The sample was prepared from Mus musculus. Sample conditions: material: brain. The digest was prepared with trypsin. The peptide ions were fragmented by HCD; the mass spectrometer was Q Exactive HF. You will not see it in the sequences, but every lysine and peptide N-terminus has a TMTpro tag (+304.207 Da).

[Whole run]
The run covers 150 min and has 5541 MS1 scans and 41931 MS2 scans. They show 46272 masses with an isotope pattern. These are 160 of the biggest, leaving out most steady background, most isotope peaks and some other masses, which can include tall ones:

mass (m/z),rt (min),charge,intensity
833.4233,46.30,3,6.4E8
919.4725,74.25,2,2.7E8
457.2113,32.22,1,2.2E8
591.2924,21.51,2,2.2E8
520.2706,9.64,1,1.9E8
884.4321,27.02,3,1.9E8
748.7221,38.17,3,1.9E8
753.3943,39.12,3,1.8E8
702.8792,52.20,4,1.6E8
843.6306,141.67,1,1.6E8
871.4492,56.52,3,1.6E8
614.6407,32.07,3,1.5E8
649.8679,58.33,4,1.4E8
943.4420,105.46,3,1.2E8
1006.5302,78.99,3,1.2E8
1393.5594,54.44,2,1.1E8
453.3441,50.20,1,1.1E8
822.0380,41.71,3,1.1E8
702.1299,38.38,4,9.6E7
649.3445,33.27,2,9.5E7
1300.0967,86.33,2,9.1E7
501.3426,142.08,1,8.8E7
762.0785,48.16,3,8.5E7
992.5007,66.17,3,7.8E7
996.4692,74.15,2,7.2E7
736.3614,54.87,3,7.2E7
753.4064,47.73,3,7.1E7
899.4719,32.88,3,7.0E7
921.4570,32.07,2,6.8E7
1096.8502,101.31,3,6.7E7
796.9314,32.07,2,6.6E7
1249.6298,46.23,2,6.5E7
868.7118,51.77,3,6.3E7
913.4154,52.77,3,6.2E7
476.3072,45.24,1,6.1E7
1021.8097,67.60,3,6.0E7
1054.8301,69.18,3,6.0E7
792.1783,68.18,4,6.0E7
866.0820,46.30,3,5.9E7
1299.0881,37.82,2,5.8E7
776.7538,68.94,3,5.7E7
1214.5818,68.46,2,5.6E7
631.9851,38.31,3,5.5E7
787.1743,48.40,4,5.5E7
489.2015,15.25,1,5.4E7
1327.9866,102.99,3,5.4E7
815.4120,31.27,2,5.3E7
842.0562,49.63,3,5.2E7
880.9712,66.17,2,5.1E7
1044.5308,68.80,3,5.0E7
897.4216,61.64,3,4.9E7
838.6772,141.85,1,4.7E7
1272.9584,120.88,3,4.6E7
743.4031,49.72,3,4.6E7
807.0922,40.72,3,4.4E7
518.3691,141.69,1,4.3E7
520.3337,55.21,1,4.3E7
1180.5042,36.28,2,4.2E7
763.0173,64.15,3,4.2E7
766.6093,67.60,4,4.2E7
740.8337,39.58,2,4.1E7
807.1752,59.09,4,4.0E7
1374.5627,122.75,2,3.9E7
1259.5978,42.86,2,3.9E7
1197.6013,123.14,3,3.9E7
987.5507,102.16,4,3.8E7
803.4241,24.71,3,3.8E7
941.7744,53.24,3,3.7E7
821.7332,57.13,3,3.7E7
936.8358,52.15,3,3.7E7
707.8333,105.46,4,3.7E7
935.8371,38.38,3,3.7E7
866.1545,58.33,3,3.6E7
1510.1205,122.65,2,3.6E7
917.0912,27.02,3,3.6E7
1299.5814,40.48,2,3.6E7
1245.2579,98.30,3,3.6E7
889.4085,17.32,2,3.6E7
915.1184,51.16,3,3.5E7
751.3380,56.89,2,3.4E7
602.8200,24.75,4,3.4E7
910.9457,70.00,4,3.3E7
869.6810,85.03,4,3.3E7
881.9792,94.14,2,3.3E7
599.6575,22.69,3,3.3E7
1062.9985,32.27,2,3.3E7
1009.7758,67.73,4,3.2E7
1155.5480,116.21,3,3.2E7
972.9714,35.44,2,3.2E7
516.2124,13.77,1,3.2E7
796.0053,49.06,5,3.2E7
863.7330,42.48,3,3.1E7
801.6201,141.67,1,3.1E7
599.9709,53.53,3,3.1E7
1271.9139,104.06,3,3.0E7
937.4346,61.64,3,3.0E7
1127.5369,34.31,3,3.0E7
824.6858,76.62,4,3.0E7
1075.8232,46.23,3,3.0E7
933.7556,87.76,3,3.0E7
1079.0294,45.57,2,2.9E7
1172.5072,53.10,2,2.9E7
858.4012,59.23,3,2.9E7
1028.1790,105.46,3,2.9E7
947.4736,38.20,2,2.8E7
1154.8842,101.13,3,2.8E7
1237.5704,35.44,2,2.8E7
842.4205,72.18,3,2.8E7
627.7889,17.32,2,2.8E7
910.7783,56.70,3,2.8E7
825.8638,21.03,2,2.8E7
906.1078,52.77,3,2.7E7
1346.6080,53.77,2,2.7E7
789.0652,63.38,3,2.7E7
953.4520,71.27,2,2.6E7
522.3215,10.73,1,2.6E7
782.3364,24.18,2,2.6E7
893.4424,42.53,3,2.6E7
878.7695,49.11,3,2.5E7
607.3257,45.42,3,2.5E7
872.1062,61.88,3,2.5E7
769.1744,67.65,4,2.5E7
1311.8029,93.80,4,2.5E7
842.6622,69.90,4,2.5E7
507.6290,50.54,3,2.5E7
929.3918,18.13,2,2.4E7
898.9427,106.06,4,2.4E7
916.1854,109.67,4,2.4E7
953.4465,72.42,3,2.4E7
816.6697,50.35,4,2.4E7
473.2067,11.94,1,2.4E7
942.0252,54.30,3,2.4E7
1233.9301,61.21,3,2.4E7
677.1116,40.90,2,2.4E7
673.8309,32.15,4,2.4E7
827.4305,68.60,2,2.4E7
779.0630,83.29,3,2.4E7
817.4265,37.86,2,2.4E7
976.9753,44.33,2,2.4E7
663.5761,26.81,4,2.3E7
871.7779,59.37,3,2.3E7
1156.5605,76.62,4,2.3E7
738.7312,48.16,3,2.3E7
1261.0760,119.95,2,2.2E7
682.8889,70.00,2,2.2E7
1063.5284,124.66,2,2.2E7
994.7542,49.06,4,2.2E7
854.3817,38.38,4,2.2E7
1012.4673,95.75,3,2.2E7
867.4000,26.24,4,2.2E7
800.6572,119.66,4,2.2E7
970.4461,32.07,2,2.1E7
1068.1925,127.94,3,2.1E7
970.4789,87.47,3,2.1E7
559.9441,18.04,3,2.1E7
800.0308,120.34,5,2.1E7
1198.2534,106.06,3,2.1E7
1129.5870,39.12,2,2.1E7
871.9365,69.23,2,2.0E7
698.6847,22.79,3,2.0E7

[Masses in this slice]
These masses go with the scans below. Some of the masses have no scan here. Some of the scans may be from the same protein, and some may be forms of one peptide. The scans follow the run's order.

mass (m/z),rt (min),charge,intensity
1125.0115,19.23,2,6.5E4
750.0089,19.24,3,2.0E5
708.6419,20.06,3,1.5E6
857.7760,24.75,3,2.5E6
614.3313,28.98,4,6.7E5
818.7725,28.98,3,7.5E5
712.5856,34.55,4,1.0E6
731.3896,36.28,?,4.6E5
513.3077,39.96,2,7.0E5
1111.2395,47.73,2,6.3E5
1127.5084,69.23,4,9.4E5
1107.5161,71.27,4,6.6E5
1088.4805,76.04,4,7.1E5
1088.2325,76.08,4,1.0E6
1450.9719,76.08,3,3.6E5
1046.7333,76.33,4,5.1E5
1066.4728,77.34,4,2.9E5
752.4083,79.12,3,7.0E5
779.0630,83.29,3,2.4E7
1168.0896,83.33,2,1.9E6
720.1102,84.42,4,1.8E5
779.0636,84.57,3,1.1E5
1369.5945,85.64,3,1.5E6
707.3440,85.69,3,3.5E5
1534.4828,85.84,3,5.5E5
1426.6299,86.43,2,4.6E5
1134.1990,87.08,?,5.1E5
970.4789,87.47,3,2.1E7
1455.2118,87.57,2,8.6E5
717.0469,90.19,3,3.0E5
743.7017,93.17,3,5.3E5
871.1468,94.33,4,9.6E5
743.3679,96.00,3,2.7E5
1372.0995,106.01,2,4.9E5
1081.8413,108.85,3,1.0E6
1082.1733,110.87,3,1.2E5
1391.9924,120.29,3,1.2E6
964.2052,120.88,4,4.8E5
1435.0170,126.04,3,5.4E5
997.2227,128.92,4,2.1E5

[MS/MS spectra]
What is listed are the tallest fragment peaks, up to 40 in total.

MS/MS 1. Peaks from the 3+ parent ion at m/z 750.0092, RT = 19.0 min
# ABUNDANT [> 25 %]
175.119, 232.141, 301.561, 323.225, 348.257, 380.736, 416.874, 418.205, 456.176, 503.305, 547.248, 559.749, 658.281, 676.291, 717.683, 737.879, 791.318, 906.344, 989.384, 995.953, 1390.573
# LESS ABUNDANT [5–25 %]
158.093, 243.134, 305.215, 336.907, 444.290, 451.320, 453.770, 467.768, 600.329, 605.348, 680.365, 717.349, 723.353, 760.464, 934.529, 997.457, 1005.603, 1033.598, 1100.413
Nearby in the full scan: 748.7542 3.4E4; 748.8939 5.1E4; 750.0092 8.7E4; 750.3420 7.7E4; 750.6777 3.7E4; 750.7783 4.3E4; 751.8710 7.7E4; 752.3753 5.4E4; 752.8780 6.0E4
Hits: {"RIADSSVQT(ph)DDEEGEGR": "very high, 99%"}
Source protein: Protein bassoon (Bsn, O88737)
Marked peaks:
y(1): 175.119
y(2): 232.141
y(4): 418.205
y(5): 547.248
y(6): 676.291
y(7): 791.318
y(8): 906.344
b(3)^2: 323.225
b(4): 760.464
b(4)^2: 380.736
b(6): 934.529
b(6)^2: 467.768
b(7): 1033.598
y(1)-17: 158.093
y(6)-18: 658.281
y(9)-98: 989.384
y(13)-98: 1390.573
b(10)-98^2: 680.365
b(11)-98^2: 737.879
a(7): 1005.603
p-98^3: 717.349
whole tag: 305.215
p-98^3 13C: 717.683

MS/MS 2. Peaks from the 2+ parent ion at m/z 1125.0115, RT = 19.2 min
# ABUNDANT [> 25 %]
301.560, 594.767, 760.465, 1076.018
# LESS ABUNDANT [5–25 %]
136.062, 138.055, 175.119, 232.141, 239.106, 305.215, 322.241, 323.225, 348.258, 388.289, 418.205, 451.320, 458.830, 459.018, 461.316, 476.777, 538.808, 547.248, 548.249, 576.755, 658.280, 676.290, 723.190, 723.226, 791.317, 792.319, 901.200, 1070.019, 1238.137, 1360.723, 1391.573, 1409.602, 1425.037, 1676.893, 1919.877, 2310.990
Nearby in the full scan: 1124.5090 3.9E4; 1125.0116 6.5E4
Hits: {"RIADSS(ph)VQTDDEEGEGR via the M+1 peak": "low, 45%", "RIADS(ph)SVQTDDEEGEGR via the M+1 peak": "very low, 20%", "RIADSSVQT(ph)DDEEGEGR via the M+1 peak": "very low, 15%", "RIADS(ph)SVQ(deam)TDDEEGEGR": "very low, 15%"}
Source protein: Protein bassoon (Bsn, O88737)
Marked peaks for the first candidate:
y(1): 175.119
y(2): 232.141
y(4): 418.205
y(5): 547.248
y(6): 676.290
y(7): 791.317
b(1): 461.316
b(4): 760.465
y(6)-18: 658.280
whole tag: 305.215
y(5) 13C: 548.249
y(7) 13C: 792.319

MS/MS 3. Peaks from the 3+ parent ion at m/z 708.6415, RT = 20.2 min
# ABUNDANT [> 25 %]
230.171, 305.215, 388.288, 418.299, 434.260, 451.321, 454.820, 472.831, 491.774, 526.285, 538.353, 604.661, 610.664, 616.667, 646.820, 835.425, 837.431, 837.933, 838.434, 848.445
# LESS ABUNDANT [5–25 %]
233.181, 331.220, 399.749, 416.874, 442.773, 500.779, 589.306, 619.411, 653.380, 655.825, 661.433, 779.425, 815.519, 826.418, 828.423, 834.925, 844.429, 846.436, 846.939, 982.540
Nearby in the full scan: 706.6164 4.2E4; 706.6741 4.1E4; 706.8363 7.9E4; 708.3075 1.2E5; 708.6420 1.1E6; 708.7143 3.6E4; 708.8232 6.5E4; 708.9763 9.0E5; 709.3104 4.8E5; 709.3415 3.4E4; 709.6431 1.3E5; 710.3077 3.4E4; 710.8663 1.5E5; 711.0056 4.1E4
Hits: no reliable match

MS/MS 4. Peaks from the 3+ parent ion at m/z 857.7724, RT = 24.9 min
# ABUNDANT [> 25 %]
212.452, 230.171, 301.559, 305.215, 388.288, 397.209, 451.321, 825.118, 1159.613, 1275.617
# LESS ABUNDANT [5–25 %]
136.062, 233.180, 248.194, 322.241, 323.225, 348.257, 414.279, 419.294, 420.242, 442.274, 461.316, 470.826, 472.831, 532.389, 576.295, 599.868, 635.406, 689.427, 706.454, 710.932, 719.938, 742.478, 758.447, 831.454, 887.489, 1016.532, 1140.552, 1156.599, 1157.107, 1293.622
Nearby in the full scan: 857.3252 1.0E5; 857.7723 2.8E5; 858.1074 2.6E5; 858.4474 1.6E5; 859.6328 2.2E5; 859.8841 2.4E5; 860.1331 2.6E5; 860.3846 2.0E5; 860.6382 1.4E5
Hits: {"RVES(ph)EESGDEEGKK": "moderate, 75%", "RVESEES(ph)GDEEGKK": "very low, 15%"}
The peaks do not settle the modification site.
Source protein: Protein phosphatase 1 regulatory subunit 7 (Ppp1r7, Q3UM45)
Marked peaks for the first candidate:
y(1): 451.321
y(3)^2: 470.826
y(5)^2: 599.868
b(1): 461.316
b(3): 689.427
b(4)-98: 758.447
b(5)-98: 887.489
b(6)-98: 1016.532
b(9)-98: 1275.617
a(2): 532.389
p-98^3: 825.118
whole tag: 305.215

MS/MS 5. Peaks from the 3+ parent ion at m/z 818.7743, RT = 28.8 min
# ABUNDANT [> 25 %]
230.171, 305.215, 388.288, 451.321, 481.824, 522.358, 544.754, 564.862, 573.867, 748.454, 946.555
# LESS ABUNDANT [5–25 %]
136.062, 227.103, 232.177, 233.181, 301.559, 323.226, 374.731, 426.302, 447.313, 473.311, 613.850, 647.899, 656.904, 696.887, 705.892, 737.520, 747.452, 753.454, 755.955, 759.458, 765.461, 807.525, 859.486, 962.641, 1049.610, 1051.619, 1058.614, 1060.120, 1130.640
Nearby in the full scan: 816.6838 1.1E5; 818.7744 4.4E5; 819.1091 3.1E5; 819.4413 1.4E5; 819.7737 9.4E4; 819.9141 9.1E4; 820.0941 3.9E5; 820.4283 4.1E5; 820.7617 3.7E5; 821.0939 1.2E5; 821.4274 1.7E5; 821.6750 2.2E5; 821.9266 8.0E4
Hits: {"KRS(ph)PS(ph)PSPTPEAK": "high, 95%"}
Source protein: SWI/SNF complex subunit SMARCC2 (Smarcc2, Q6PDG5)
Marked peaks:
y(1): 451.321
y(2): 522.358
y(4): 748.454
y(4)^2: 374.731
y(6): 946.555
y(8): 1130.640
b(1): 737.520
b(2)^2: 447.313
b(3)-98: 962.641
b(3)-98^2: 481.824
b(5)-98^2: 613.850
b(7)-98^2: 705.892
int(PE): 227.103
whole tag: 305.215

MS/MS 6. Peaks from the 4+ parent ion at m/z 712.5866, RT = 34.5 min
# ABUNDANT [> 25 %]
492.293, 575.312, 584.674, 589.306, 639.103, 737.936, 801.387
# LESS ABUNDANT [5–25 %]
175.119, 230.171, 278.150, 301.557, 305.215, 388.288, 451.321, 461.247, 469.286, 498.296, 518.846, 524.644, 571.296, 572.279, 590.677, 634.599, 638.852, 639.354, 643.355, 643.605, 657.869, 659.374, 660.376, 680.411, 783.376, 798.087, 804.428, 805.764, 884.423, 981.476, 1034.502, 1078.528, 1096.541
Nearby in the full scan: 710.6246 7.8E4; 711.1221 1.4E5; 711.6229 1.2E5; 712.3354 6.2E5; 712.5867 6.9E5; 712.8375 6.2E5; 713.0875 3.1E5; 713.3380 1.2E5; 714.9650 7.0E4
Hits: unknown

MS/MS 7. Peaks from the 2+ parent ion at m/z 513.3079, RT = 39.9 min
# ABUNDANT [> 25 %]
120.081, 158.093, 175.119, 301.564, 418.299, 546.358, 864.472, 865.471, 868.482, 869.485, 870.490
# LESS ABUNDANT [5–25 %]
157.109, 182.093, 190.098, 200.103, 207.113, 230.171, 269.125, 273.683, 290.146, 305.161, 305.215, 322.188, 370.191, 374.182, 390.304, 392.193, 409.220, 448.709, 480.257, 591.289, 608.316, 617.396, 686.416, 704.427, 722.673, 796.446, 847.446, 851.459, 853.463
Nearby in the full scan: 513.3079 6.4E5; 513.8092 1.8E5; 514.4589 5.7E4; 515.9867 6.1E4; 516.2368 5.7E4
Hits: {"AGLASFR": "high, 95%"}
Source protein: Obscurin (Obscn, A2AAJ9)
Marked peaks:
y(1): 175.119
y(2): 322.188
y(3): 409.220
y(4): 480.257
b(3): 546.358
b(4): 617.396
b(5): 704.427
y(1)-18: 157.109
y(1)-17: 158.093
y(2)-17: 305.161
y(3)-17: 392.193
b(5)-18: 686.416
F immonium: 120.081
whole tag: 305.215

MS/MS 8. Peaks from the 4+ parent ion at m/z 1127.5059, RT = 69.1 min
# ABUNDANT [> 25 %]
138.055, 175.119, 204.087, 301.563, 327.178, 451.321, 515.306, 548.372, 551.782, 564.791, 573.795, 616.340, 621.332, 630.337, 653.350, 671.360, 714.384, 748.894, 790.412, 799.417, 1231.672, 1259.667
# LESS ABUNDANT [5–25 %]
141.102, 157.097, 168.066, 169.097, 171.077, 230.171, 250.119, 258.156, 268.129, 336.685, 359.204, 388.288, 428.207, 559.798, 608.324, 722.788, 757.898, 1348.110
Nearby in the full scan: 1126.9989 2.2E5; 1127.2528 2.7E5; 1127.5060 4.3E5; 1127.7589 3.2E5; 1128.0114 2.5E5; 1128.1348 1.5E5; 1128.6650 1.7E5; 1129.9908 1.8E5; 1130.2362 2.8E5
Hits: {"SRGEHSSTLPASTPS(ph)YTSGTSPTSLSSLEEDSDSS(ph)PSRR via the M+2 peak": "very low, 20%", "SRGEHSSTLPAST(ph)PSYTSGTSPTSLSSLEEDSDS(ph)SPSRR via the M+2 peak": "very low, 20%", "another sequence or form": "low, 60%"}
The peaks do not settle the modification site.
Source protein: Protein bassoon (Bsn, O88737), if the peptide is right
Marked peaks for the first candidate:
y(1): 175.119
y(4): 515.306
y(4)^2: 258.156
b(8)^2: 573.795
b(9): 1259.667
b(9)^2: 630.337
b(11)^2: 714.384
b(12)^2: 757.898
y(6)-98: 671.360
b(8)-18^2: 564.791
b(9)-18^2: 621.332
b(12)-18^2: 748.894
b(13)-18^2: 799.417
a(9): 1231.672
int(PA-28): 141.102
int(PA): 169.097

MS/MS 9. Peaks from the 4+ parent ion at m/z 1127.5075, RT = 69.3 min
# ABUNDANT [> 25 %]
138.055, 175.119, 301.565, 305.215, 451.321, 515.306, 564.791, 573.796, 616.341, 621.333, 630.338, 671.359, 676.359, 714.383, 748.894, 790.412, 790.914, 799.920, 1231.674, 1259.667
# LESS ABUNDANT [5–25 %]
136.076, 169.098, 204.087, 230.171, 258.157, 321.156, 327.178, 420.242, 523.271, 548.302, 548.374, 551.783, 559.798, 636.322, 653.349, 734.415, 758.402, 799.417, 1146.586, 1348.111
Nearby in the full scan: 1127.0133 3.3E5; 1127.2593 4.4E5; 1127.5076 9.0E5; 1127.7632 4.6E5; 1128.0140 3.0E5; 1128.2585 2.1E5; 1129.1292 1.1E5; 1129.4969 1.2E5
Hits: {"SRGEHSSTLPAST(ph)PSYTSGTSPTSLSSLEEDSDS(ph)SPSRR via the M+2 peak": "very low, 20%", "SRGEHSSTLPAS(ph)TPSYTSGTSPTSLSSLEEDSDS(ph)SPSRR via the M+2 peak": "very low, 15%", "SRGEHSSTLPASTPSYTSGT(ph)SPTSLSSLEEDSDSS(ph)PSRR via the M+2 peak": "very low, 5%", "another sequence or form": "low, 60%"}
The peaks do not settle the modification site.
Source protein: Protein bassoon (Bsn, O88737), if the peptide is right
Marked peaks for the first candidate:
y(1): 175.119
y(4): 515.306
y(4)^2: 258.157
b(4): 734.415
b(7)^2: 523.271
b(8): 1146.586
b(8)^2: 573.796
b(9): 1259.667
b(9)^2: 630.338
b(11)^2: 714.383
y(6)-98: 671.359
b(8)-18^2: 564.791
b(9)-18^2: 621.333
b(12)-18^2: 748.894
b(13)-98^2: 799.417
a(9): 1231.674
int(PA): 169.098
Y immonium: 136.076
whole tag: 305.215
b(13)-98^2 13C: 799.920

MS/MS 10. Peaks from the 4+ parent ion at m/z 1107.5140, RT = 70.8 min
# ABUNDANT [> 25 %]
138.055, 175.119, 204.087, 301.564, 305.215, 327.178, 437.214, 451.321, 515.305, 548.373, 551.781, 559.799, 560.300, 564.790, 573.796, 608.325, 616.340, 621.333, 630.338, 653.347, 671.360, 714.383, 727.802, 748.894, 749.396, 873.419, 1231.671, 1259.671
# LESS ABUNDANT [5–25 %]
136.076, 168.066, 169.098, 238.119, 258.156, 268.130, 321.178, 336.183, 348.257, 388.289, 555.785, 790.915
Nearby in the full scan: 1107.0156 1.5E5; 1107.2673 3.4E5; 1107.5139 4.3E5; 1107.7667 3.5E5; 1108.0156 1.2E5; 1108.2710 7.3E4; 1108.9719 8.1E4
Hits: {"SRGEHSSTLPASTPSYTSGTSPTSLSSLEEDSDSS(ph)PSRR via the M+2 peak": "low, 55%", "SRGEHSSTLPASTPSYTSGTSPTSLSSLEEDSDS(ph)SPSRR via the M+2 peak": "very low, 5%", "another sequence or form": "low, 40%"}
The peaks do not settle the modification site.
Source protein: Protein bassoon (Bsn, O88737), if the peptide is right
Marked peaks for the first candidate:
y(1): 175.119
y(4): 515.305
y(4)^2: 258.156
b(8)^2: 573.796
b(9): 1259.671
b(9)^2: 630.338
b(11)^2: 714.383
y(6)-98: 671.360
y(6)-98^2: 336.183
y(8)-98: 873.419
y(8)-98^2: 437.214
b(8)-18^2: 564.790
b(9)-18^2: 621.333
b(12)-18^2: 748.894
a(9): 1231.671
int(PA): 169.098
Y immonium: 136.076
whole tag: 305.215
b(12)-18^2 13C: 749.396

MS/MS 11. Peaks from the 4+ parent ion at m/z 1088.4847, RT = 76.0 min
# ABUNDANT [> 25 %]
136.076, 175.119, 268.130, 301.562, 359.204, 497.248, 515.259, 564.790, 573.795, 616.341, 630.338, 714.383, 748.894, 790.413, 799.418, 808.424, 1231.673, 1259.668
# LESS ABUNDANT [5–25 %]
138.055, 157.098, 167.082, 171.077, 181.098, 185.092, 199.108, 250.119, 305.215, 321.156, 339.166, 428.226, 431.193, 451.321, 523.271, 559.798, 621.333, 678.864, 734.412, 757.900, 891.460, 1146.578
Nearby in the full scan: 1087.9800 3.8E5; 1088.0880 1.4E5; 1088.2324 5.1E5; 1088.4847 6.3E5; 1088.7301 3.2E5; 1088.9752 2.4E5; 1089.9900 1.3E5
Hits: {"SRGEHSSTLPAST(ph)PSYTSGTSPTSLSSLEEDSDS(ph)SPSR via the M+2 peak": "very low, 25%", "SRGEHSSTLPASTPSY(ph)TSGTSPTSLSSLEEDSDSS(ph)PSR via the M+2 peak": "very low, 15%", "SRGEHSSTLPASTPS(ph)YTSGTSPTSLSSLEEDSDS(ph)SPSR via the M+2 peak": "very low, 10%", "SRGEHSSTLPAS(ph)TPSYTSGTSPTSLSSLEEDSDS(ph)SPSR via the M+2 peak": "very low, 10%", "another sequence or form": "low, 40%"}
The peaks do not settle the modification site.
Source protein: Protein bassoon (Bsn, O88737), if the peptide is right
Marked peaks for the first candidate:
y(1): 175.119
y(3): 359.204
b(4): 734.412
b(7)^2: 523.271
b(8): 1146.578
b(8)^2: 573.795
b(9): 1259.668
b(9)^2: 630.338
b(10)^2: 678.864
b(11)^2: 714.383
b(12)^2: 757.900
y(4)-18: 428.226
y(5)-98: 515.259
b(8)-18^2: 564.790
b(9)-18^2: 621.333
b(12)-18^2: 748.894
b(13)-98^2: 799.418
b(15)-98^2: 891.460
a(9): 1231.673
int(PS-28): 157.098
int(PS-18): 167.082
int(PT-18): 181.098
int(PS): 185.092
int(PT): 199.108
Y immonium: 136.076
whole tag: 305.215

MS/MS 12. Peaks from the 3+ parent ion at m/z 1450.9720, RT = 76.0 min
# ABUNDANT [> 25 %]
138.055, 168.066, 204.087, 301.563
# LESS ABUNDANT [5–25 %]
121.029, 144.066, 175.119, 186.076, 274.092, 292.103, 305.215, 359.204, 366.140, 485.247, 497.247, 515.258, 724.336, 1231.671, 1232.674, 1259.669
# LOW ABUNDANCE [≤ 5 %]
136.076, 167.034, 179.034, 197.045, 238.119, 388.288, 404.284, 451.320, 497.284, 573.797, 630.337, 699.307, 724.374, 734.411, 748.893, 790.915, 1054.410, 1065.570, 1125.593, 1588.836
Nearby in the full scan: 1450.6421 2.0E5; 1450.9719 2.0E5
Hits: {"SRGEHSSTLPAS(ph)TPSYTSGTSPTSLSSLEEDSDSS(ph)PSR via the M+2 peak": "very low, 35%", "SRGEHSSTLPAST(ph)PSYTSGTSPTSLSSLEEDSDSS(ph)PSR via the M+2 peak": "very low, 10%", "SRGEHSSTLPAS(ph)TPSYTSGTSPTSLSSLEEDSDS(ph)SPSR via the M+2 peak": "very low, 5%", "another sequence or form": "low, 50%"}
The peaks do not settle the modification site.
Source protein: Protein bassoon (Bsn, O88737), if the peptide is right
Marked peaks for the first candidate:
y(1): 175.119
y(3): 359.204
b(4): 734.411
b(8)^2: 573.797
b(9): 1259.669
b(9)^2: 630.337
y(5)-98: 515.258
b(12)-98^2: 748.893
a(9): 1231.671
Y immonium: 136.076
whole tag: 305.215
a(9) 13C: 1232.674

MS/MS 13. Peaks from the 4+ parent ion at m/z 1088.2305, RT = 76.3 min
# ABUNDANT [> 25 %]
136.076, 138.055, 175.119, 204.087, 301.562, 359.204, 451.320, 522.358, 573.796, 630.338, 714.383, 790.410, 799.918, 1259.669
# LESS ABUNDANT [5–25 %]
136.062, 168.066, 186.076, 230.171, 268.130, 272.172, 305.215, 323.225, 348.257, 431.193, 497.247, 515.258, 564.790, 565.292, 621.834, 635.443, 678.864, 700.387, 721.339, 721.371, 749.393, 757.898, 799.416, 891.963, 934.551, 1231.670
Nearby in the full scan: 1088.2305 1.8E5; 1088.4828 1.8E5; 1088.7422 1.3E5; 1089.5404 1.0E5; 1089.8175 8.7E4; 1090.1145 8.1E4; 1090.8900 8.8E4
Hits: {"SRGEHSSTLPAST(ph)PSYTSGTSPTSLSSLEEDSDSS(ph)PSR via the M+1 peak": "low, 45%", "SRGEHSSTLPAST(ph)PSYTSGTSPTSLSSLEEDSDS(ph)SPSR via the M+1 peak": "very low, 10%", "another sequence or form": "low, 45%"}
The peaks do not settle the modification site.
Source protein: Protein bassoon (Bsn, O88737), if the peptide is right
Marked peaks for the first candidate:
y(1): 175.119
y(3): 359.204
b(8)^2: 573.796
b(9): 1259.669
b(9)^2: 630.338
b(10)^2: 678.864
b(11)^2: 714.383
b(12)^2: 757.898
y(5)-98: 515.258
b(8)-18^2: 564.790
b(13)-98^2: 799.416
a(9): 1231.670
Y immonium: 136.076
whole tag: 305.215
b(8)-18^2 13C: 565.292
b(13)-98^2 13C: 799.918

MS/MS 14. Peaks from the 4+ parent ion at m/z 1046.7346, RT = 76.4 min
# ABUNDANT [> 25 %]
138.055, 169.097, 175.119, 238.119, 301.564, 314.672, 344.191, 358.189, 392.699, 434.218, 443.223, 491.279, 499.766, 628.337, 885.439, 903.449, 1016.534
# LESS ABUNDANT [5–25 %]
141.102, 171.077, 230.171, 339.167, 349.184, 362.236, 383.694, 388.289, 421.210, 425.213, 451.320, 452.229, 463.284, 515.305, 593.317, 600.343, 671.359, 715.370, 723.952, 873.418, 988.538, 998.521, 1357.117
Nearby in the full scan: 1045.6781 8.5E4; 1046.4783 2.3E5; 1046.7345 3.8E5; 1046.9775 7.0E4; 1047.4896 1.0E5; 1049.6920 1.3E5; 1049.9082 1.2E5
Hits: {"GEHSSTLPASTPSYTSGTSPTSLSSLEEDSDSS(ph)PSRR via the M+2 peak": "low, 60%", "GEHSSTLPASTPSYTSGTSPTSLSSLEEDSDS(ph)SPSRR via the M+2 peak": "very low, 20%", "another sequence or form": "very low, 20%"}
The peaks do not settle the modification site.
Source protein: Protein bassoon (Bsn, O88737), if the peptide is right
Marked peaks for the first candidate:
y(1): 175.119
y(4): 515.305
b(1): 362.236
b(2): 491.279
b(3): 628.337
b(3)^2: 314.672
b(4): 715.370
b(4)^2: 358.189
b(6): 903.449
b(6)^2: 452.229
b(7): 1016.534
y(6)-98: 671.359
y(8)-98: 873.418
b(4)-18^2: 349.184
b(5)-18^2: 392.699
b(6)-18: 885.439
b(6)-18^2: 443.223
b(7)-18: 998.521
b(7)-18^2: 499.766
a(2): 463.284
a(3): 600.343
a(7): 988.538
int(PA-28): 141.102
int(PA): 169.097

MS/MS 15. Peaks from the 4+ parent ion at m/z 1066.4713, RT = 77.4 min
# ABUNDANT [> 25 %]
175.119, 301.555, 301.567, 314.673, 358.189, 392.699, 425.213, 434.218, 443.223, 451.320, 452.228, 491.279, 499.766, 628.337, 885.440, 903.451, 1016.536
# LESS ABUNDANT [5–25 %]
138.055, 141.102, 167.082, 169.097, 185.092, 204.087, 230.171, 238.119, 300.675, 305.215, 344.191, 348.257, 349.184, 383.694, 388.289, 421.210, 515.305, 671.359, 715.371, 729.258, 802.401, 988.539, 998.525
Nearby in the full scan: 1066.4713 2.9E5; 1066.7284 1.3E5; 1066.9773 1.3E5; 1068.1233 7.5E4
Hits: {"GEHSSTLPAST(ph)PSYTSGTSPTSLSSLEEDSDSS(ph)PSRR via the M+1 peak": "very low, 35%", "GEHSSTLPAST(ph)PSYTSGTSPTSLSSLEEDSDS(ph)SPSRR via the M+1 peak": "very low, 15%", "GEHSSTLPASTPS(ph)YTSGTSPTSLSSLEEDSDSS(ph)PSRR via the M+1 peak": "very low, 10%", "another sequence or form": "low, 40%"}
The peaks do not settle the modification site.
Source protein: Protein bassoon (Bsn, O88737), if the peptide is right
Marked peaks for the first candidate:
y(1): 175.119
y(4): 515.305
b(2): 491.279
b(3): 628.337
b(3)^2: 314.673
b(4): 715.371
b(4)^2: 358.189
b(5): 802.401
b(6): 903.451
b(6)^2: 452.228
b(7): 1016.536
y(6)-98: 671.359
b(4)-18^2: 349.184
b(5)-18^2: 392.699
b(6)-18: 885.440
b(6)-18^2: 443.223
b(7)-18: 998.525
b(7)-18^2: 499.766
a(7): 988.539
int(PA-28): 141.102
int(PS-18): 167.082
int(PA): 169.097
int(PS): 185.092
whole tag: 305.215

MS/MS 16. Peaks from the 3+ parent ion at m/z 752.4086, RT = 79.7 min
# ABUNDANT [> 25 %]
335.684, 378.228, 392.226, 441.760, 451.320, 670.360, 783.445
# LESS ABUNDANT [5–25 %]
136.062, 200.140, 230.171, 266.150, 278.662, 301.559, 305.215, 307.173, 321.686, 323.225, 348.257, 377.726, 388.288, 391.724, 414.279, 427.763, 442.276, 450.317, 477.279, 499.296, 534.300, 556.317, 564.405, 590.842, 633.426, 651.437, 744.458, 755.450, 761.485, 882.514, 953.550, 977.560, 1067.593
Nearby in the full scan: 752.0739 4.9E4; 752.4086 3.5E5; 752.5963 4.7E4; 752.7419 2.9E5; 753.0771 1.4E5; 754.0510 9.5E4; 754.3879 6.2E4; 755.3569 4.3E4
Hits: {"HGGGGIVANLSEQS(ph)LK": "moderate, 70%", "HGGGGIVANLS(ph)EQSLK": "very low, 25%"}
The peaks do not settle the modification site.
Source protein: Protein phosphatase 1 regulatory subunit 7 (Ppp1r7, Q3UM45)
Marked peaks for the first candidate:
y(1): 451.320
y(2): 564.405
b(1): 442.276
b(2): 499.296
b(3): 556.317
b(3)^2: 278.662
b(4)^2: 307.173
b(5): 670.360
b(5)^2: 335.684
b(6): 783.445
b(6)^2: 392.226
b(7): 882.514
b(7)^2: 441.760
b(8): 953.550
b(8)^2: 477.279
b(9): 1067.593
b(9)^2: 534.300
b(10)^2: 590.842
y(3)-98: 633.426
y(4)-98: 761.485
y(6)-98: 977.560
a(1): 414.279
a(6): 755.450
whole tag: 305.215

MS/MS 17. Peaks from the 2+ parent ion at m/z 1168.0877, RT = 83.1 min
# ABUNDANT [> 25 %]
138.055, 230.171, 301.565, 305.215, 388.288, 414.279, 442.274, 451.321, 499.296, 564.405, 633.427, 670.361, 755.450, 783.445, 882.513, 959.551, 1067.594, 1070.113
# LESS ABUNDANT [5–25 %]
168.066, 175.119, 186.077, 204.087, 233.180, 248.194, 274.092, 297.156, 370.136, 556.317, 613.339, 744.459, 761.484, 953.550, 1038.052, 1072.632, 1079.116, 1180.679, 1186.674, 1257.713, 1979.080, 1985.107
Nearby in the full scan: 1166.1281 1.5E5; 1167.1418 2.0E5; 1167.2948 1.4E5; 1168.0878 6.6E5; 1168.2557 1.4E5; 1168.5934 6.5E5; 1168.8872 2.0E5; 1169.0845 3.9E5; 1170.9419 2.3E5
Hits: {"HGGGGIVANLS(ph)EQS(ph)LK": "very high, 99%"}
Source protein: Protein phosphatase 1 regulatory subunit 7 (Ppp1r7, Q3UM45)
Marked peaks:
y(1): 451.321
y(2): 564.405
b(1): 442.274
b(2): 499.296
b(3): 556.317
b(4): 613.339
b(5): 670.361
b(6): 783.445
b(7): 882.513
b(8): 953.550
b(9): 1067.594
b(10): 1180.679
y(3)-98: 633.427
y(4)-98: 761.484
a(1): 414.279
a(6): 755.450
whole tag: 305.215

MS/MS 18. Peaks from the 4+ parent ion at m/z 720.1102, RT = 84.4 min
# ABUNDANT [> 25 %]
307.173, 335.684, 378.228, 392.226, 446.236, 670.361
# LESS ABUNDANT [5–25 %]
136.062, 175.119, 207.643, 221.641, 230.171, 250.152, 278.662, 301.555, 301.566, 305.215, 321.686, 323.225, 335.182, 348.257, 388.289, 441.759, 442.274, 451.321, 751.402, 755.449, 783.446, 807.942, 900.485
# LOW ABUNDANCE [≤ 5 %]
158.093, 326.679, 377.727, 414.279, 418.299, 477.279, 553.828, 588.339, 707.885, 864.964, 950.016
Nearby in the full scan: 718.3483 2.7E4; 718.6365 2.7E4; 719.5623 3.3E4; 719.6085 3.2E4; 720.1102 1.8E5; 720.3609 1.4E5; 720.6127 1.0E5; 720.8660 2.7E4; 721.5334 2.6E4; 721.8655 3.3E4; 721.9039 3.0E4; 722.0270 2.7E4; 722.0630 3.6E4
Against scan 17, this peptide measures about 542.25 Da heavier. The peaks in common include that scan's b(1), b(5) and b(6).
Hits: {"HGGGGIVANLS(ph)EQS(ph)LKDGVDR": "very high, 99%"}
Source protein: Protein phosphatase 1 regulatory subunit 7 (Ppp1r7, Q3UM45)
Marked peaks:
y(1): 175.119
y(4): 446.236
y(7)^2: 553.828
b(1): 442.274
b(1)^2: 221.641
b(2)^2: 250.152
b(3)^2: 278.662
b(4)^2: 307.173
b(5): 670.361
b(5)^2: 335.684
b(6): 783.446
b(6)^2: 392.226
b(7)^2: 441.759
b(8)^2: 477.279
y(1)-17: 158.093
y(8)-98^2: 588.339
b(5)-18^2: 326.679
a(1): 414.279
a(6): 755.449
whole tag: 305.215

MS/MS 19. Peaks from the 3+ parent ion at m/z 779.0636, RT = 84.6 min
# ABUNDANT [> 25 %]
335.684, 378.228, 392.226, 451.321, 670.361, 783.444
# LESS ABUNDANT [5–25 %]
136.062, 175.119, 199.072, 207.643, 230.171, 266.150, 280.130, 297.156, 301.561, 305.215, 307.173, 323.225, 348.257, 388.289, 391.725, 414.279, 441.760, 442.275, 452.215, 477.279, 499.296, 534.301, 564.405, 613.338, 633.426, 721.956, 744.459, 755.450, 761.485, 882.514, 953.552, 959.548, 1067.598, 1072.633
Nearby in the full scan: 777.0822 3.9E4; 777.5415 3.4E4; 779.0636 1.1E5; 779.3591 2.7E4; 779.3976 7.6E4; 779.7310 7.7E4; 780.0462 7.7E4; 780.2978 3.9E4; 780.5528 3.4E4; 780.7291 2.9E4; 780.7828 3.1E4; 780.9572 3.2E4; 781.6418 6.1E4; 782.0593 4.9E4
The same neutral mass as scan 17, in a different charge state. Recurring here: scan 17's b(4), b(5), b(6), b(7), b(8), b(9), y(1) and y(2).
Hits: {"HGGGGIVANLS(ph)EQS(ph)LK": "very high, 99%"}
Source protein: Protein phosphatase 1 regulatory subunit 7 (Ppp1r7, Q3UM45)
Marked peaks:
y(1): 451.321
y(2): 564.405
b(1): 442.275
b(2): 499.296
b(4): 613.338
b(4)^2: 307.173
b(5): 670.361
b(5)^2: 335.684
b(6): 783.444
b(6)^2: 392.226
b(7): 882.514
b(7)^2: 441.760
b(8): 953.552
b(8)^2: 477.279
b(9): 1067.598
b(9)^2: 534.301
y(3)-98: 633.426
y(4)-98: 761.485
a(1): 414.279
a(6): 755.450
whole tag: 305.215

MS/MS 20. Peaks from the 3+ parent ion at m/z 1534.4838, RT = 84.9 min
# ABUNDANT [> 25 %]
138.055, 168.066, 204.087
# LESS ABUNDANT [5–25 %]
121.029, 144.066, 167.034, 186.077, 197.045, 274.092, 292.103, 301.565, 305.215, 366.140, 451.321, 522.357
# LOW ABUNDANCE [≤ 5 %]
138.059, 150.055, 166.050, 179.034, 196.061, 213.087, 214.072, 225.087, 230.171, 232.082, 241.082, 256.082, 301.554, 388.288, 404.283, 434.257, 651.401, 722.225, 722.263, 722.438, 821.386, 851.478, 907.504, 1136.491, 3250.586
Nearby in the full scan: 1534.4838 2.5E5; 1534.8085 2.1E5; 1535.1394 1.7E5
Hits: no peptide assigned

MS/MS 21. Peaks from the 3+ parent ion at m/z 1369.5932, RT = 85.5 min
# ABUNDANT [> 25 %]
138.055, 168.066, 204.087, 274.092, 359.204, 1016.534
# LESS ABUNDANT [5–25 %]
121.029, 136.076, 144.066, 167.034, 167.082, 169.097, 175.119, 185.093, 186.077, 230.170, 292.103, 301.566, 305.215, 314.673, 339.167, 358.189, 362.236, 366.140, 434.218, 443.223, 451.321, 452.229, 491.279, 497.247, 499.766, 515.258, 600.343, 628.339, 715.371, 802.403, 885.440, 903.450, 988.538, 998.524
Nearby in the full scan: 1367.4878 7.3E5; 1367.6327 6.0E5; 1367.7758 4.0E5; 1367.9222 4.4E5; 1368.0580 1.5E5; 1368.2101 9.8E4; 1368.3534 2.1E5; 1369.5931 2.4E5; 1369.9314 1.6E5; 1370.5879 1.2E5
Hits: {"GEHSSTLPASTPS(ph)YTSGTSPTSLSSLEEDSDSS(ph)PSR via the M+1 peak": "very low, 30%", "GEHSSTLPASTPSYTSGTS(ph)PTSLSSLEEDSDS(ph)SPSR via the M+1 peak": "very low, 15%", "GEHSSTLPAST(ph)PSYTSGTSPTSLSSLEEDSDS(ph)SPSR via the M+1 peak": "very low, 10%", "another sequence or form": "low, 45%"}
The peaks do not settle the modification site.
Source protein: Protein bassoon (Bsn, O88737), if the peptide is right
Marked peaks for the first candidate:
y(1): 175.119
y(3): 359.204
b(1): 362.236
b(2): 491.279
b(3): 628.339
b(3)^2: 314.673
b(4): 715.371
b(4)^2: 358.189
b(5): 802.403
b(6): 903.450
b(6)^2: 452.229
b(7): 1016.534
y(5)-98: 515.258
b(6)-18: 885.440
b(6)-18^2: 443.223
b(7)-18: 998.524
b(7)-18^2: 499.766
a(3): 600.343
a(7): 988.538
int(SP-18): 167.082
int(PA): 169.097
int(SP): 185.093
Y immonium: 136.076
whole tag: 305.215

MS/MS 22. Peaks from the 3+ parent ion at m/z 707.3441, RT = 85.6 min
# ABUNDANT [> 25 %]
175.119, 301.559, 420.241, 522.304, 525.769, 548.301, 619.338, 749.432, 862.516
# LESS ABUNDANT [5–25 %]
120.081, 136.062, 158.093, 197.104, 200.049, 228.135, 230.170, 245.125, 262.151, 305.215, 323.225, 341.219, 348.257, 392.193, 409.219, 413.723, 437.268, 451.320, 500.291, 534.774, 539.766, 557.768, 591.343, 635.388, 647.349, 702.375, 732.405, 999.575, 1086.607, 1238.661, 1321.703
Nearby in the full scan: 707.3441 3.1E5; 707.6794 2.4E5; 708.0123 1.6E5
Hits: {"DQATS(ph)M(ox)SHINLLFSR": "low, 60%", "DQAT(ph)SM(ox)SHINLLFSR": "very low, 35%"}
The peaks do not settle the modification site.
Source protein: Family with sequence similarity 171, member A1 (Fam171a1, A2ATK9)
Marked peaks for the first candidate:
y(1): 175.119
y(2): 262.151
y(3): 409.219
y(4): 522.304
y(5): 635.388
y(6): 749.432
y(7): 862.516
y(8): 999.575
y(8)^2: 500.291
y(9): 1086.607
b(1): 420.241
b(2): 548.301
b(3): 619.338
y(1)-17: 158.093
y(2)-17: 245.125
y(3)-17: 392.193
y(6)-17: 732.405
b(4)-18: 702.375
a(3): 591.343
int(IN): 228.135
int(INL): 341.219
F immonium: 120.081
whole tag: 305.215

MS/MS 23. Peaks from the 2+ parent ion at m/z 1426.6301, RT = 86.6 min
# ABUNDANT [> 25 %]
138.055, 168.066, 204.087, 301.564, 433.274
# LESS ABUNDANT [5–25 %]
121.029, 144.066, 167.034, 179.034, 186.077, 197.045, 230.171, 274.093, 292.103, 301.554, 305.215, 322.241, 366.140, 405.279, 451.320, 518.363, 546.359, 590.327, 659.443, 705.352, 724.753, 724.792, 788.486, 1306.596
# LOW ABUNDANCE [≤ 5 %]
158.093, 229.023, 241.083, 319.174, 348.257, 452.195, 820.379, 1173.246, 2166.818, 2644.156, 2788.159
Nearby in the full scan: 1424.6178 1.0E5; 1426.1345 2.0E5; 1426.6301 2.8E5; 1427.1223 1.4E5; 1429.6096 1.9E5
Hits: {"QILEM(ox)S(ph)AEEDNLEEDDTAVSGR via the M+1 peak": "moderate, 65%", "QILEM(ox)S(ph)AEEDN(deam)LEEDDTAVSGR": "very low, 20%"}
Either deamidation, or the instrument picked a heavier isotope.
Source protein: Protein bassoon (Bsn, O88737)
Marked peaks for the first candidate:
y(3): 319.174
y(6): 590.327
y(7): 705.352
y(8): 820.379
b(1): 433.274
b(2): 546.359
b(3): 659.443
b(4): 788.486
y(1)-17: 158.093
a(1): 405.279
a(2): 518.363
whole tag: 305.215

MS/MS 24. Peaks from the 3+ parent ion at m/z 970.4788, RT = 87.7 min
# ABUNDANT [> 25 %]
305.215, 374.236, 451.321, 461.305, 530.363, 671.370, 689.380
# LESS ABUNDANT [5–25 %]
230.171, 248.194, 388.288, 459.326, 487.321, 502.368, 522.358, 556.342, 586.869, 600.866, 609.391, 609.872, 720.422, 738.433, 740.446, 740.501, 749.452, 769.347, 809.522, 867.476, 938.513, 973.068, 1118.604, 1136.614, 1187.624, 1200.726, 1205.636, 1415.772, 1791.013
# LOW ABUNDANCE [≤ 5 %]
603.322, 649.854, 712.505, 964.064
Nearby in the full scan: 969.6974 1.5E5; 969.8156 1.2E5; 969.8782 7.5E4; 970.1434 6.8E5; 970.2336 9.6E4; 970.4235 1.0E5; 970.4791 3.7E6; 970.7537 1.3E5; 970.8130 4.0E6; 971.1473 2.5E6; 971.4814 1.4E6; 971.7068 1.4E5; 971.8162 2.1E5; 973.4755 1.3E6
Hits: {"S(ph)LS(ph)DPKPLS(ph)PTAEESAK": "very high, 98%"}
Source protein: Protein bassoon (Bsn, O88737)
Marked peaks:
y(1): 451.321
y(2): 522.358
y(3): 609.391
y(4): 738.433
y(5): 867.476
y(6): 938.513
y(8): 1136.614
y(4)-18: 720.422
y(8)-18: 1118.604
y(9)-98: 1205.636
y(9)-98^2: 603.322
y(11)-98: 1415.772
y(13)-98^2: 973.068
b(2)-98: 487.321
b(4)-98: 769.347
b(6)-98^2: 649.854
int(PKPL): 740.501
whole tag: 305.215

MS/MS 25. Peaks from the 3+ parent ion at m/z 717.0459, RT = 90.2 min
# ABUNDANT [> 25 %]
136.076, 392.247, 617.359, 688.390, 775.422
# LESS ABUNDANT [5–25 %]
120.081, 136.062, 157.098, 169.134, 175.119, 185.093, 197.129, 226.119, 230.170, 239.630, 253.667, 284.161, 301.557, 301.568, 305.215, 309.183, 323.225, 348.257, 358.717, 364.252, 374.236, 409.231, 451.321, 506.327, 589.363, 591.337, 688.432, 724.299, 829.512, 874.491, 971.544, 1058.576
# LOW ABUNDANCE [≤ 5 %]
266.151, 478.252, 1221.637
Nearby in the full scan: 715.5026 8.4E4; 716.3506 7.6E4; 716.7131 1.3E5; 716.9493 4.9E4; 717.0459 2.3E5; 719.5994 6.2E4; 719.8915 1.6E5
Hits: {"SPQVLYSPVSPLS(ph)PHR via the M+1 peak": "very high, 99%"}
Source protein: Protein bassoon (Bsn, O88737)
Marked peaks:
y(1): 175.119
y(3): 409.231
b(1): 392.247
b(3): 617.359
b(5): 829.512
y(4)-98: 478.252
y(4)-98^2: 239.630
y(5)-98: 591.337
y(6)-98: 688.390
y(7)-98: 775.422
y(8)-98: 874.491
y(9)-98: 971.544
y(10)-98: 1058.576
y(11)-98: 1221.637
a(1): 364.252
a(3): 589.363
int(SP-28): 157.098
int(PV-28): 169.134
int(SP): 185.093
int(PV): 197.129
int(PQ): 226.119
int(SPV-18): 266.151
int(SPV): 284.161
Y immonium: 136.076
whole tag: 305.215

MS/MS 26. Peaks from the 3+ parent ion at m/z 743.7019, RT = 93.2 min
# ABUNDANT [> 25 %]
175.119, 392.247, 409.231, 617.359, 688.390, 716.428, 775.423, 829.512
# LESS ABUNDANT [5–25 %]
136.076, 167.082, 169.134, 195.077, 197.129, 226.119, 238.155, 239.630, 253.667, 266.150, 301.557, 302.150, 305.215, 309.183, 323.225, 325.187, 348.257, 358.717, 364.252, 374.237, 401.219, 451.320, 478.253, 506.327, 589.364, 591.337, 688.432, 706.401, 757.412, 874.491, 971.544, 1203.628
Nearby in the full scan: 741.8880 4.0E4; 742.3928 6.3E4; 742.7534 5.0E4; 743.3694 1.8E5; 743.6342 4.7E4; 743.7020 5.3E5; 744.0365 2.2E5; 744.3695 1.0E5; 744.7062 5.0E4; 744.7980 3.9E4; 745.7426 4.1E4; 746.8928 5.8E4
Hits: {"SPQVLYS(ph)PVSPLS(ph)PHR via the M+1 peak": "high, 90%", "SPQVLY(ph)SPVSPLS(ph)PHR via the M+1 peak": "very low, 10%"}
The peaks do not settle the modification site.
Source protein: Protein bassoon (Bsn, O88737)
Marked peaks for the first candidate:
y(1): 175.119
y(3): 409.231
b(1): 392.247
b(3): 617.359
b(4): 716.428
b(5): 829.512
y(4)-98: 478.253
y(4)-98^2: 239.630
y(5)-98: 591.337
y(6)-98: 688.390
y(7)-98: 775.423
y(8)-98: 874.491
y(9)-98: 971.544
a(1): 364.252
a(3): 589.364
a(4): 688.432
int(PV-28): 169.134
int(PV): 197.129
int(PQ): 226.119
int(PQV): 325.187
Y immonium: 136.076
whole tag: 305.215

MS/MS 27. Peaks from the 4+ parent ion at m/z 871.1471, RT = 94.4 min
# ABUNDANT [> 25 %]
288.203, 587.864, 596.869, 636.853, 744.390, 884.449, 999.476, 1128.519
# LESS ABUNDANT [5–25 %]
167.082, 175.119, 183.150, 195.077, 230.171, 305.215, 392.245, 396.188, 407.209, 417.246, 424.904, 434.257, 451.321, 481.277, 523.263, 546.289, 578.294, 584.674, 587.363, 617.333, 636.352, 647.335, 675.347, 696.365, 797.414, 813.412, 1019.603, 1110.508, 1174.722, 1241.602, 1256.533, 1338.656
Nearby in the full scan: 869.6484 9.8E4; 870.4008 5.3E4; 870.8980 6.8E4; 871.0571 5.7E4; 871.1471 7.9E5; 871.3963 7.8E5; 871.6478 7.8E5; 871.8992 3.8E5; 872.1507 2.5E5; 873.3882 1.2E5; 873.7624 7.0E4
Hits: {"ERSKT(ph)PPS(ph)NLS(ph)PIEDAS(ph)PTEELR": "low, 40%", "ERS(ph)KT(ph)PPSNLS(ph)PIEDAS(ph)PTEELR": "low, 40%", "ERS(ph)KT(ph)PPS(ph)NLSPIEDAS(ph)PTEELR": "very low, 10%", "ERS(ph)KTPPS(ph)NLS(ph)PIEDAS(ph)PTEELR": "very low, 5%"}
The peaks do not settle the modification site.
Source protein: Protein bassoon (Bsn, O88737)
Marked peaks for the first candidate:
y(1): 175.119
y(2): 288.203
y(3): 417.246
y(4): 546.289
y(5): 647.335
y(6): 744.390
b(1): 434.257
y(7)-98: 813.412
y(7)-98^2: 407.209
y(8)-98: 884.449
y(9)-98: 999.476
y(11)-98: 1241.602
y(12)-98: 1338.656
b(5)-98^2: 596.869
b(5)-18^2: 636.853
whole tag: 305.215

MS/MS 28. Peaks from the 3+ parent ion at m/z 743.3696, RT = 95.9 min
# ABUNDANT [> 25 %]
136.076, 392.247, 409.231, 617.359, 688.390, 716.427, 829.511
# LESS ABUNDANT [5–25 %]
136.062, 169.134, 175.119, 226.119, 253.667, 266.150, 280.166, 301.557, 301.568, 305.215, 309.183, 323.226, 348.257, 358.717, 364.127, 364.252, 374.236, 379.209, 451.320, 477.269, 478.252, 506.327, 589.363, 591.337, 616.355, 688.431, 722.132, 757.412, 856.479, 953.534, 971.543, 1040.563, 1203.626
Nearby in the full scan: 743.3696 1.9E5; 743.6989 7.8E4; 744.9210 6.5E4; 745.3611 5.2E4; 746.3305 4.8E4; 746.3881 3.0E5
Hits: {"SPQVLYS(ph)PVSPLS(ph)PHR": "high, 85%", "SPQVLY(ph)SPVSPLS(ph)PHR": "very low, 10%", "SPQVLYSPVS(ph)PLS(ph)PHR": "very low, 5%"}
The peaks do not settle the modification site.
Source protein: Protein bassoon (Bsn, O88737)
Marked peaks for the first candidate:
y(1): 175.119
y(3): 409.231
b(1): 392.247
b(3): 617.359
b(4): 716.427
b(5): 829.511
y(4)-98: 478.252
y(5)-98: 591.337
y(6)-98: 688.390
y(9)-98: 971.543
a(1): 364.252
a(3): 589.363
a(4): 688.431
int(PQ): 226.119
int(S(ph)PV): 364.127
Y immonium: 136.076
whole tag: 305.215

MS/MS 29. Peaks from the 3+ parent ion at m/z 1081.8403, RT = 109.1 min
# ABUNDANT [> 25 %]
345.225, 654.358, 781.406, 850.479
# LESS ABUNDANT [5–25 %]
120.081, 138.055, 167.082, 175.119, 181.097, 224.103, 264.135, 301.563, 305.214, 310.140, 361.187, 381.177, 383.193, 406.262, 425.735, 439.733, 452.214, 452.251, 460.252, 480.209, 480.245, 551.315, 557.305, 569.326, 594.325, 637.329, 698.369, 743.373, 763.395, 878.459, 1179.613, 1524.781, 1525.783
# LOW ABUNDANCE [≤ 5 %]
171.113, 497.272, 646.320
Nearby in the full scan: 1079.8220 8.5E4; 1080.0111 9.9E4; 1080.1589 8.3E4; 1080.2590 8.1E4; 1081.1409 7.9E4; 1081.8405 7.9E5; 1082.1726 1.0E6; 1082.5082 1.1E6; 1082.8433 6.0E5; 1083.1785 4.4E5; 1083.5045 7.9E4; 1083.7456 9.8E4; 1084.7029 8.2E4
Hits: {"TYET(ph)PPPS(ph)PGLDPTFSNQPVPPDAVR": "very high, 98%"}
Source protein: MAGUK p55 subfamily member 2 (Mpp2, Q9WV34)
Marked peaks:
y(1): 175.119
y(3): 345.225
y(4): 460.252
y(5): 557.305
y(6): 654.358
y(8): 850.479
y(11): 1179.613
y(14): 1524.781
b(1): 406.262
b(2): 569.326
b(3): 698.369
y(6)-17: 637.329
b(2)-18: 551.315
b(4)-98: 781.406
b(5)-98: 878.459
int(GL): 171.113
int(PPD): 310.140
int(PPDA): 381.177
int(PGLD): 383.193
int(PGLDP): 480.245
F immonium: 120.081
whole tag: 305.214
y(14) 13C: 1525.783

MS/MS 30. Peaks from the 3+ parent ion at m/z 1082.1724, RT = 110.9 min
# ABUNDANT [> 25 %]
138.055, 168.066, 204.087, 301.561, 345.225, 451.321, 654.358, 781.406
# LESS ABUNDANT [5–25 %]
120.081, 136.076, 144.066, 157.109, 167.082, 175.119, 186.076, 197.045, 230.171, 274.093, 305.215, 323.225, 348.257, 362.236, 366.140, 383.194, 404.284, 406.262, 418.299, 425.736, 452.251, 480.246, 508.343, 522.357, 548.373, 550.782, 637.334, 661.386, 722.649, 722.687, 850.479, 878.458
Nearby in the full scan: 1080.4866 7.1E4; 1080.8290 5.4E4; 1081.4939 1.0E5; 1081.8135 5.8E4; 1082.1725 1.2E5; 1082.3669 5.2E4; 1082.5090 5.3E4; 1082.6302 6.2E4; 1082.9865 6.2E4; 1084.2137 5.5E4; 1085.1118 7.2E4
Hits: {"TYET(ph)PPPS(ph)PGLDPTFSNQPVPPDAVR via the M+1 peak": "low, 40%", "TYET(ph)PPPSPGLDPTFS(ph)NQPVPPDAVR via the M+1 peak": "very low, 30%", "TYET(ph)PPPSPGLDPT(ph)FSNQPVPPDAVR via the M+1 peak": "very low, 10%", "another sequence or form": "very low, 20%"}
The peaks do not settle the modification site.
Source protein: MAGUK p55 subfamily member 2 (Mpp2, Q9WV34)
Marked peaks for the first candidate:
y(1): 175.119
y(3): 345.225
y(6): 654.358
y(8): 850.479
b(1): 406.262
y(1)-18: 157.109
y(6)-17: 637.334
b(4)-98: 781.406
b(5)-98: 878.458
int(PGLD): 383.194
int(PGLDP): 480.246
F immonium: 120.081
Y immonium: 136.076
whole tag: 305.215

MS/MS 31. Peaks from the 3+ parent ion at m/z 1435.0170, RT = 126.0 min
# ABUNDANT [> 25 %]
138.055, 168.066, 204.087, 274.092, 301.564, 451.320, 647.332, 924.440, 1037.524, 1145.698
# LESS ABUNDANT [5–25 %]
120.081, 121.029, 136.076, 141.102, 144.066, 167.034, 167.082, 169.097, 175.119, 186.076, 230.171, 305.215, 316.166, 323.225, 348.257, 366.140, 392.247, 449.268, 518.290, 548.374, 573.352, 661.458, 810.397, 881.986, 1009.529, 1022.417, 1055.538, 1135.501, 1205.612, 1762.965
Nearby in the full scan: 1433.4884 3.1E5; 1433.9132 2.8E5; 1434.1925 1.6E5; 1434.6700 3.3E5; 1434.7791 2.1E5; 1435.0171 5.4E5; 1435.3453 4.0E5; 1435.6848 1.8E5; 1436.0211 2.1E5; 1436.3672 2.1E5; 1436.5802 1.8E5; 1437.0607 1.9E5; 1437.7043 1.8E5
Hits: {"SGS(ph)EYNLPAFMSLYSPTET(ph)PSGSSTTPSSGRPLK via the M+1 peak": "low, 40%", "SGS(ph)EYNLPAFMSLYS(ph)PTETPSGSSTTPSSGRPLK via the M+1 peak": "very low, 30%", "SGS(ph)EYNLPAFMS(ph)LYSPTETPSGSSTTPSSGRPLK via the M+1 peak": "very low, 10%", "SGS(ph)EYNLPAFMSLYSPT(ph)ETPSGSSTTPSSGRPLK via the M+1 peak": "very low, 5%", "another sequence or form": "very low, 15%"}
The peaks do not settle the modification site.
Source protein: Protein bassoon (Bsn, O88737)
Marked peaks for the first candidate:
y(1): 451.320
y(3): 661.458
y(8): 1145.698
y(8)^2: 573.352
y(15): 1762.965
y(15)^2: 881.986
b(1): 392.247
b(2): 449.268
b(6): 1022.417
b(7): 1135.501
b(3)-98: 518.290
b(4)-98: 647.332
b(5)-98: 810.397
b(6)-98: 924.440
b(7)-98: 1037.524
b(9)-98: 1205.612
int(PA-28): 141.102
int(PA): 169.097
int(PAF): 316.166
F immonium: 120.081
Y immonium: 136.076
whole tag: 305.215

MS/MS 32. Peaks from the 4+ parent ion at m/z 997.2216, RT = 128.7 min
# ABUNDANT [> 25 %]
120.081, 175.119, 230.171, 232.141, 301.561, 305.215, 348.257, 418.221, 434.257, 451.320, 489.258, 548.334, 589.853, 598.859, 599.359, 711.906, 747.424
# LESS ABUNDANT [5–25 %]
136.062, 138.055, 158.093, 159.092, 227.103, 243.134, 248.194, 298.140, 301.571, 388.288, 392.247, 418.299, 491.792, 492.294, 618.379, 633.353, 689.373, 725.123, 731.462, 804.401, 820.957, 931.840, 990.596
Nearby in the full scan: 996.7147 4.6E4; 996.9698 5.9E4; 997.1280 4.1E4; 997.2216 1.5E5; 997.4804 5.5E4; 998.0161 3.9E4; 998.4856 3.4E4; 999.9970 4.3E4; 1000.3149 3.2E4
Hits: {"RPHSLSITPEAFDS(ph)DEELGDILEEDDSLAWGR via the M+2 peak": "high, 90%"}
Source protein: Protein bassoon (Bsn, O88737)
Marked peaks:
y(1): 175.119
y(2): 232.141
y(3): 418.221
y(4): 489.258
y(6): 689.373
y(7): 804.401
b(6)^2: 491.792
b(7)^2: 548.334
b(8)^2: 598.859
b(10)^2: 711.906
b(11)^2: 747.424
b(12)^2: 820.957
y(1)-17: 158.093
b(8)-18^2: 589.853
int(PE): 227.103
int(EL): 243.134
int(PEA): 298.140
F immonium: 120.081
W immonium: 159.092
whole tag: 305.215
b(6)^2 13C: 492.294
b(8)^2 13C: 599.359

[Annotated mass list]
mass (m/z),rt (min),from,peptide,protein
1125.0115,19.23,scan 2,RIADSS(ph)VQTDDEEGEGR via the M+1 peak (modification uncertain),Bsn
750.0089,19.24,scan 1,RIADSSVQT(ph)DDEEGEGR,Bsn
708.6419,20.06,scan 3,not assigned,-
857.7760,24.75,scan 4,RVES(ph)EESGDEEGKK (site uncertain),Ppp1r7
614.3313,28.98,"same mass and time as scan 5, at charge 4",KRS(ph)PS(ph)PSPTPEAK,Smarcc2
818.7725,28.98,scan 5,KRS(ph)PS(ph)PSPTPEAK,Smarcc2
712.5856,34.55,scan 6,not assigned,-
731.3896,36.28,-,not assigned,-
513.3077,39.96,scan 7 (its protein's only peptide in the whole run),AGLASFR,Obscn (rests on one peptide)
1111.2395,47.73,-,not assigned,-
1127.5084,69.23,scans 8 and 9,SRGEHSSTLPASTPS(ph)YTSGTSPTSLSSLEEDSDSS(ph)PSRR via the M+2 peak (only a guess),"Bsn, if the peptide is right"
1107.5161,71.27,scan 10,SRGEHSSTLPASTPSYTSGTSPTSLSSLEEDSDSS(ph)PSRR via the M+2 peak (uncertain),"Bsn, if the peptide is right"
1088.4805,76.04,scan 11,SRGEHSSTLPAST(ph)PSYTSGTSPTSLSSLEEDSDS(ph)SPSR via the M+2 peak (only a guess),"Bsn, if the peptide is right"
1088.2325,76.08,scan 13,SRGEHSSTLPAST(ph)PSYTSGTSPTSLSSLEEDSDSS(ph)PSR via the M+1 peak (only a guess),"Bsn, if the peptide is right"
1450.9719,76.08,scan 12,SRGEHSSTLPAS(ph)TPSYTSGTSPTSLSSLEEDSDSS(ph)PSR via the M+2 peak (only a guess),"Bsn, if the peptide is right"
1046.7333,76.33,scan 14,GEHSSTLPASTPSYTSGTSPTSLSSLEEDSDSS(ph)PSRR via the M+2 peak (uncertain),"Bsn, if the peptide is right"
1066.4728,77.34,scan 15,GEHSSTLPAST(ph)PSYTSGTSPTSLSSLEEDSDSS(ph)PSRR via the M+1 peak (only a guess),"Bsn, if the peptide is right"
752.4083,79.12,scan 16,HGGGGIVANLSEQS(ph)LK (site uncertain),Ppp1r7
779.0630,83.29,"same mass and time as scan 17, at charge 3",HGGGGIVANLS(ph)EQS(ph)LK,Ppp1r7
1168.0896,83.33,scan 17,HGGGGIVANLS(ph)EQS(ph)LK,Ppp1r7
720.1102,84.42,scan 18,HGGGGIVANLS(ph)EQS(ph)LKDGVDR,Ppp1r7
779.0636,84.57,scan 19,HGGGGIVANLS(ph)EQS(ph)LK,Ppp1r7
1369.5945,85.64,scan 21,GEHSSTLPASTPS(ph)YTSGTSPTSLSSLEEDSDSS(ph)PSR via the M+1 peak (only a guess),"Bsn, if the peptide is right"
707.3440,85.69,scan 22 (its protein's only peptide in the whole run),DQATS(ph)M(ox)SHINLLFSR (site uncertain),Fam171a1 (rests on one peptide)
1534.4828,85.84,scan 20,not assigned,-
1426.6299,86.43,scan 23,QILEM(ox)S(ph)AEEDNLEEDDTAVSGR via the M+1 peak (uncertain),Bsn
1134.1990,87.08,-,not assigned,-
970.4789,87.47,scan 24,S(ph)LS(ph)DPKPLS(ph)PTAEESAK,Bsn
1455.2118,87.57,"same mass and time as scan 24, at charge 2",S(ph)LS(ph)DPKPLS(ph)PTAEESAK,Bsn
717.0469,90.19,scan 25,SPQVLYSPVSPLS(ph)PHR via the M+1 peak,Bsn
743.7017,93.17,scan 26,SPQVLYS(ph)PVSPLS(ph)PHR via the M+1 peak (site uncertain),Bsn
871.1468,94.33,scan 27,ERSKT(ph)PPS(ph)NLS(ph)PIEDAS(ph)PTEELR (site uncertain),Bsn
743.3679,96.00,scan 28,SPQVLYS(ph)PVSPLS(ph)PHR (site uncertain),Bsn
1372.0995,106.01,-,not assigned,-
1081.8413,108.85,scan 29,TYET(ph)PPPS(ph)PGLDPTFSNQPVPPDAVR,Mpp2
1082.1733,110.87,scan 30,TYET(ph)PPPS(ph)PGLDPTFSNQPVPPDAVR via the M+1 peak (site uncertain),Mpp2
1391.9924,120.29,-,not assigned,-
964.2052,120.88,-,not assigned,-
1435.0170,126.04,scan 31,SGS(ph)EYNLPAFMSLYSPTET(ph)PSGSSTTPSSGRPLK via the M+1 peak (site uncertain),Bsn
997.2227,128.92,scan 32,RPHSLSITPEAFDS(ph)DEELGDILEEDDSLAWGR via the M+2 peak,Bsn

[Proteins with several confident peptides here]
- Scans 1, 2, 23, 24, 25, 26, 27, 28, 31 and 32: 7 peptides of Protein bassoon (Bsn, O88737). These scans cover residues 776-807, 860-881, 1098-1120, 1159-1192, 2587-2603, 2799-2814 and 2858-2874 of its 3942 residues. Scans 8, 9, 10, 11, 12, 13, 14, 15 and 21 may belong here too.
- Scans 4, 16, 17, 18 and 19: 3 peptides of Protein phosphatase 1 regulatory subunit 7 (Ppp1r7, Q3UM45). These scans cover residues 21-55 of its 361 residues.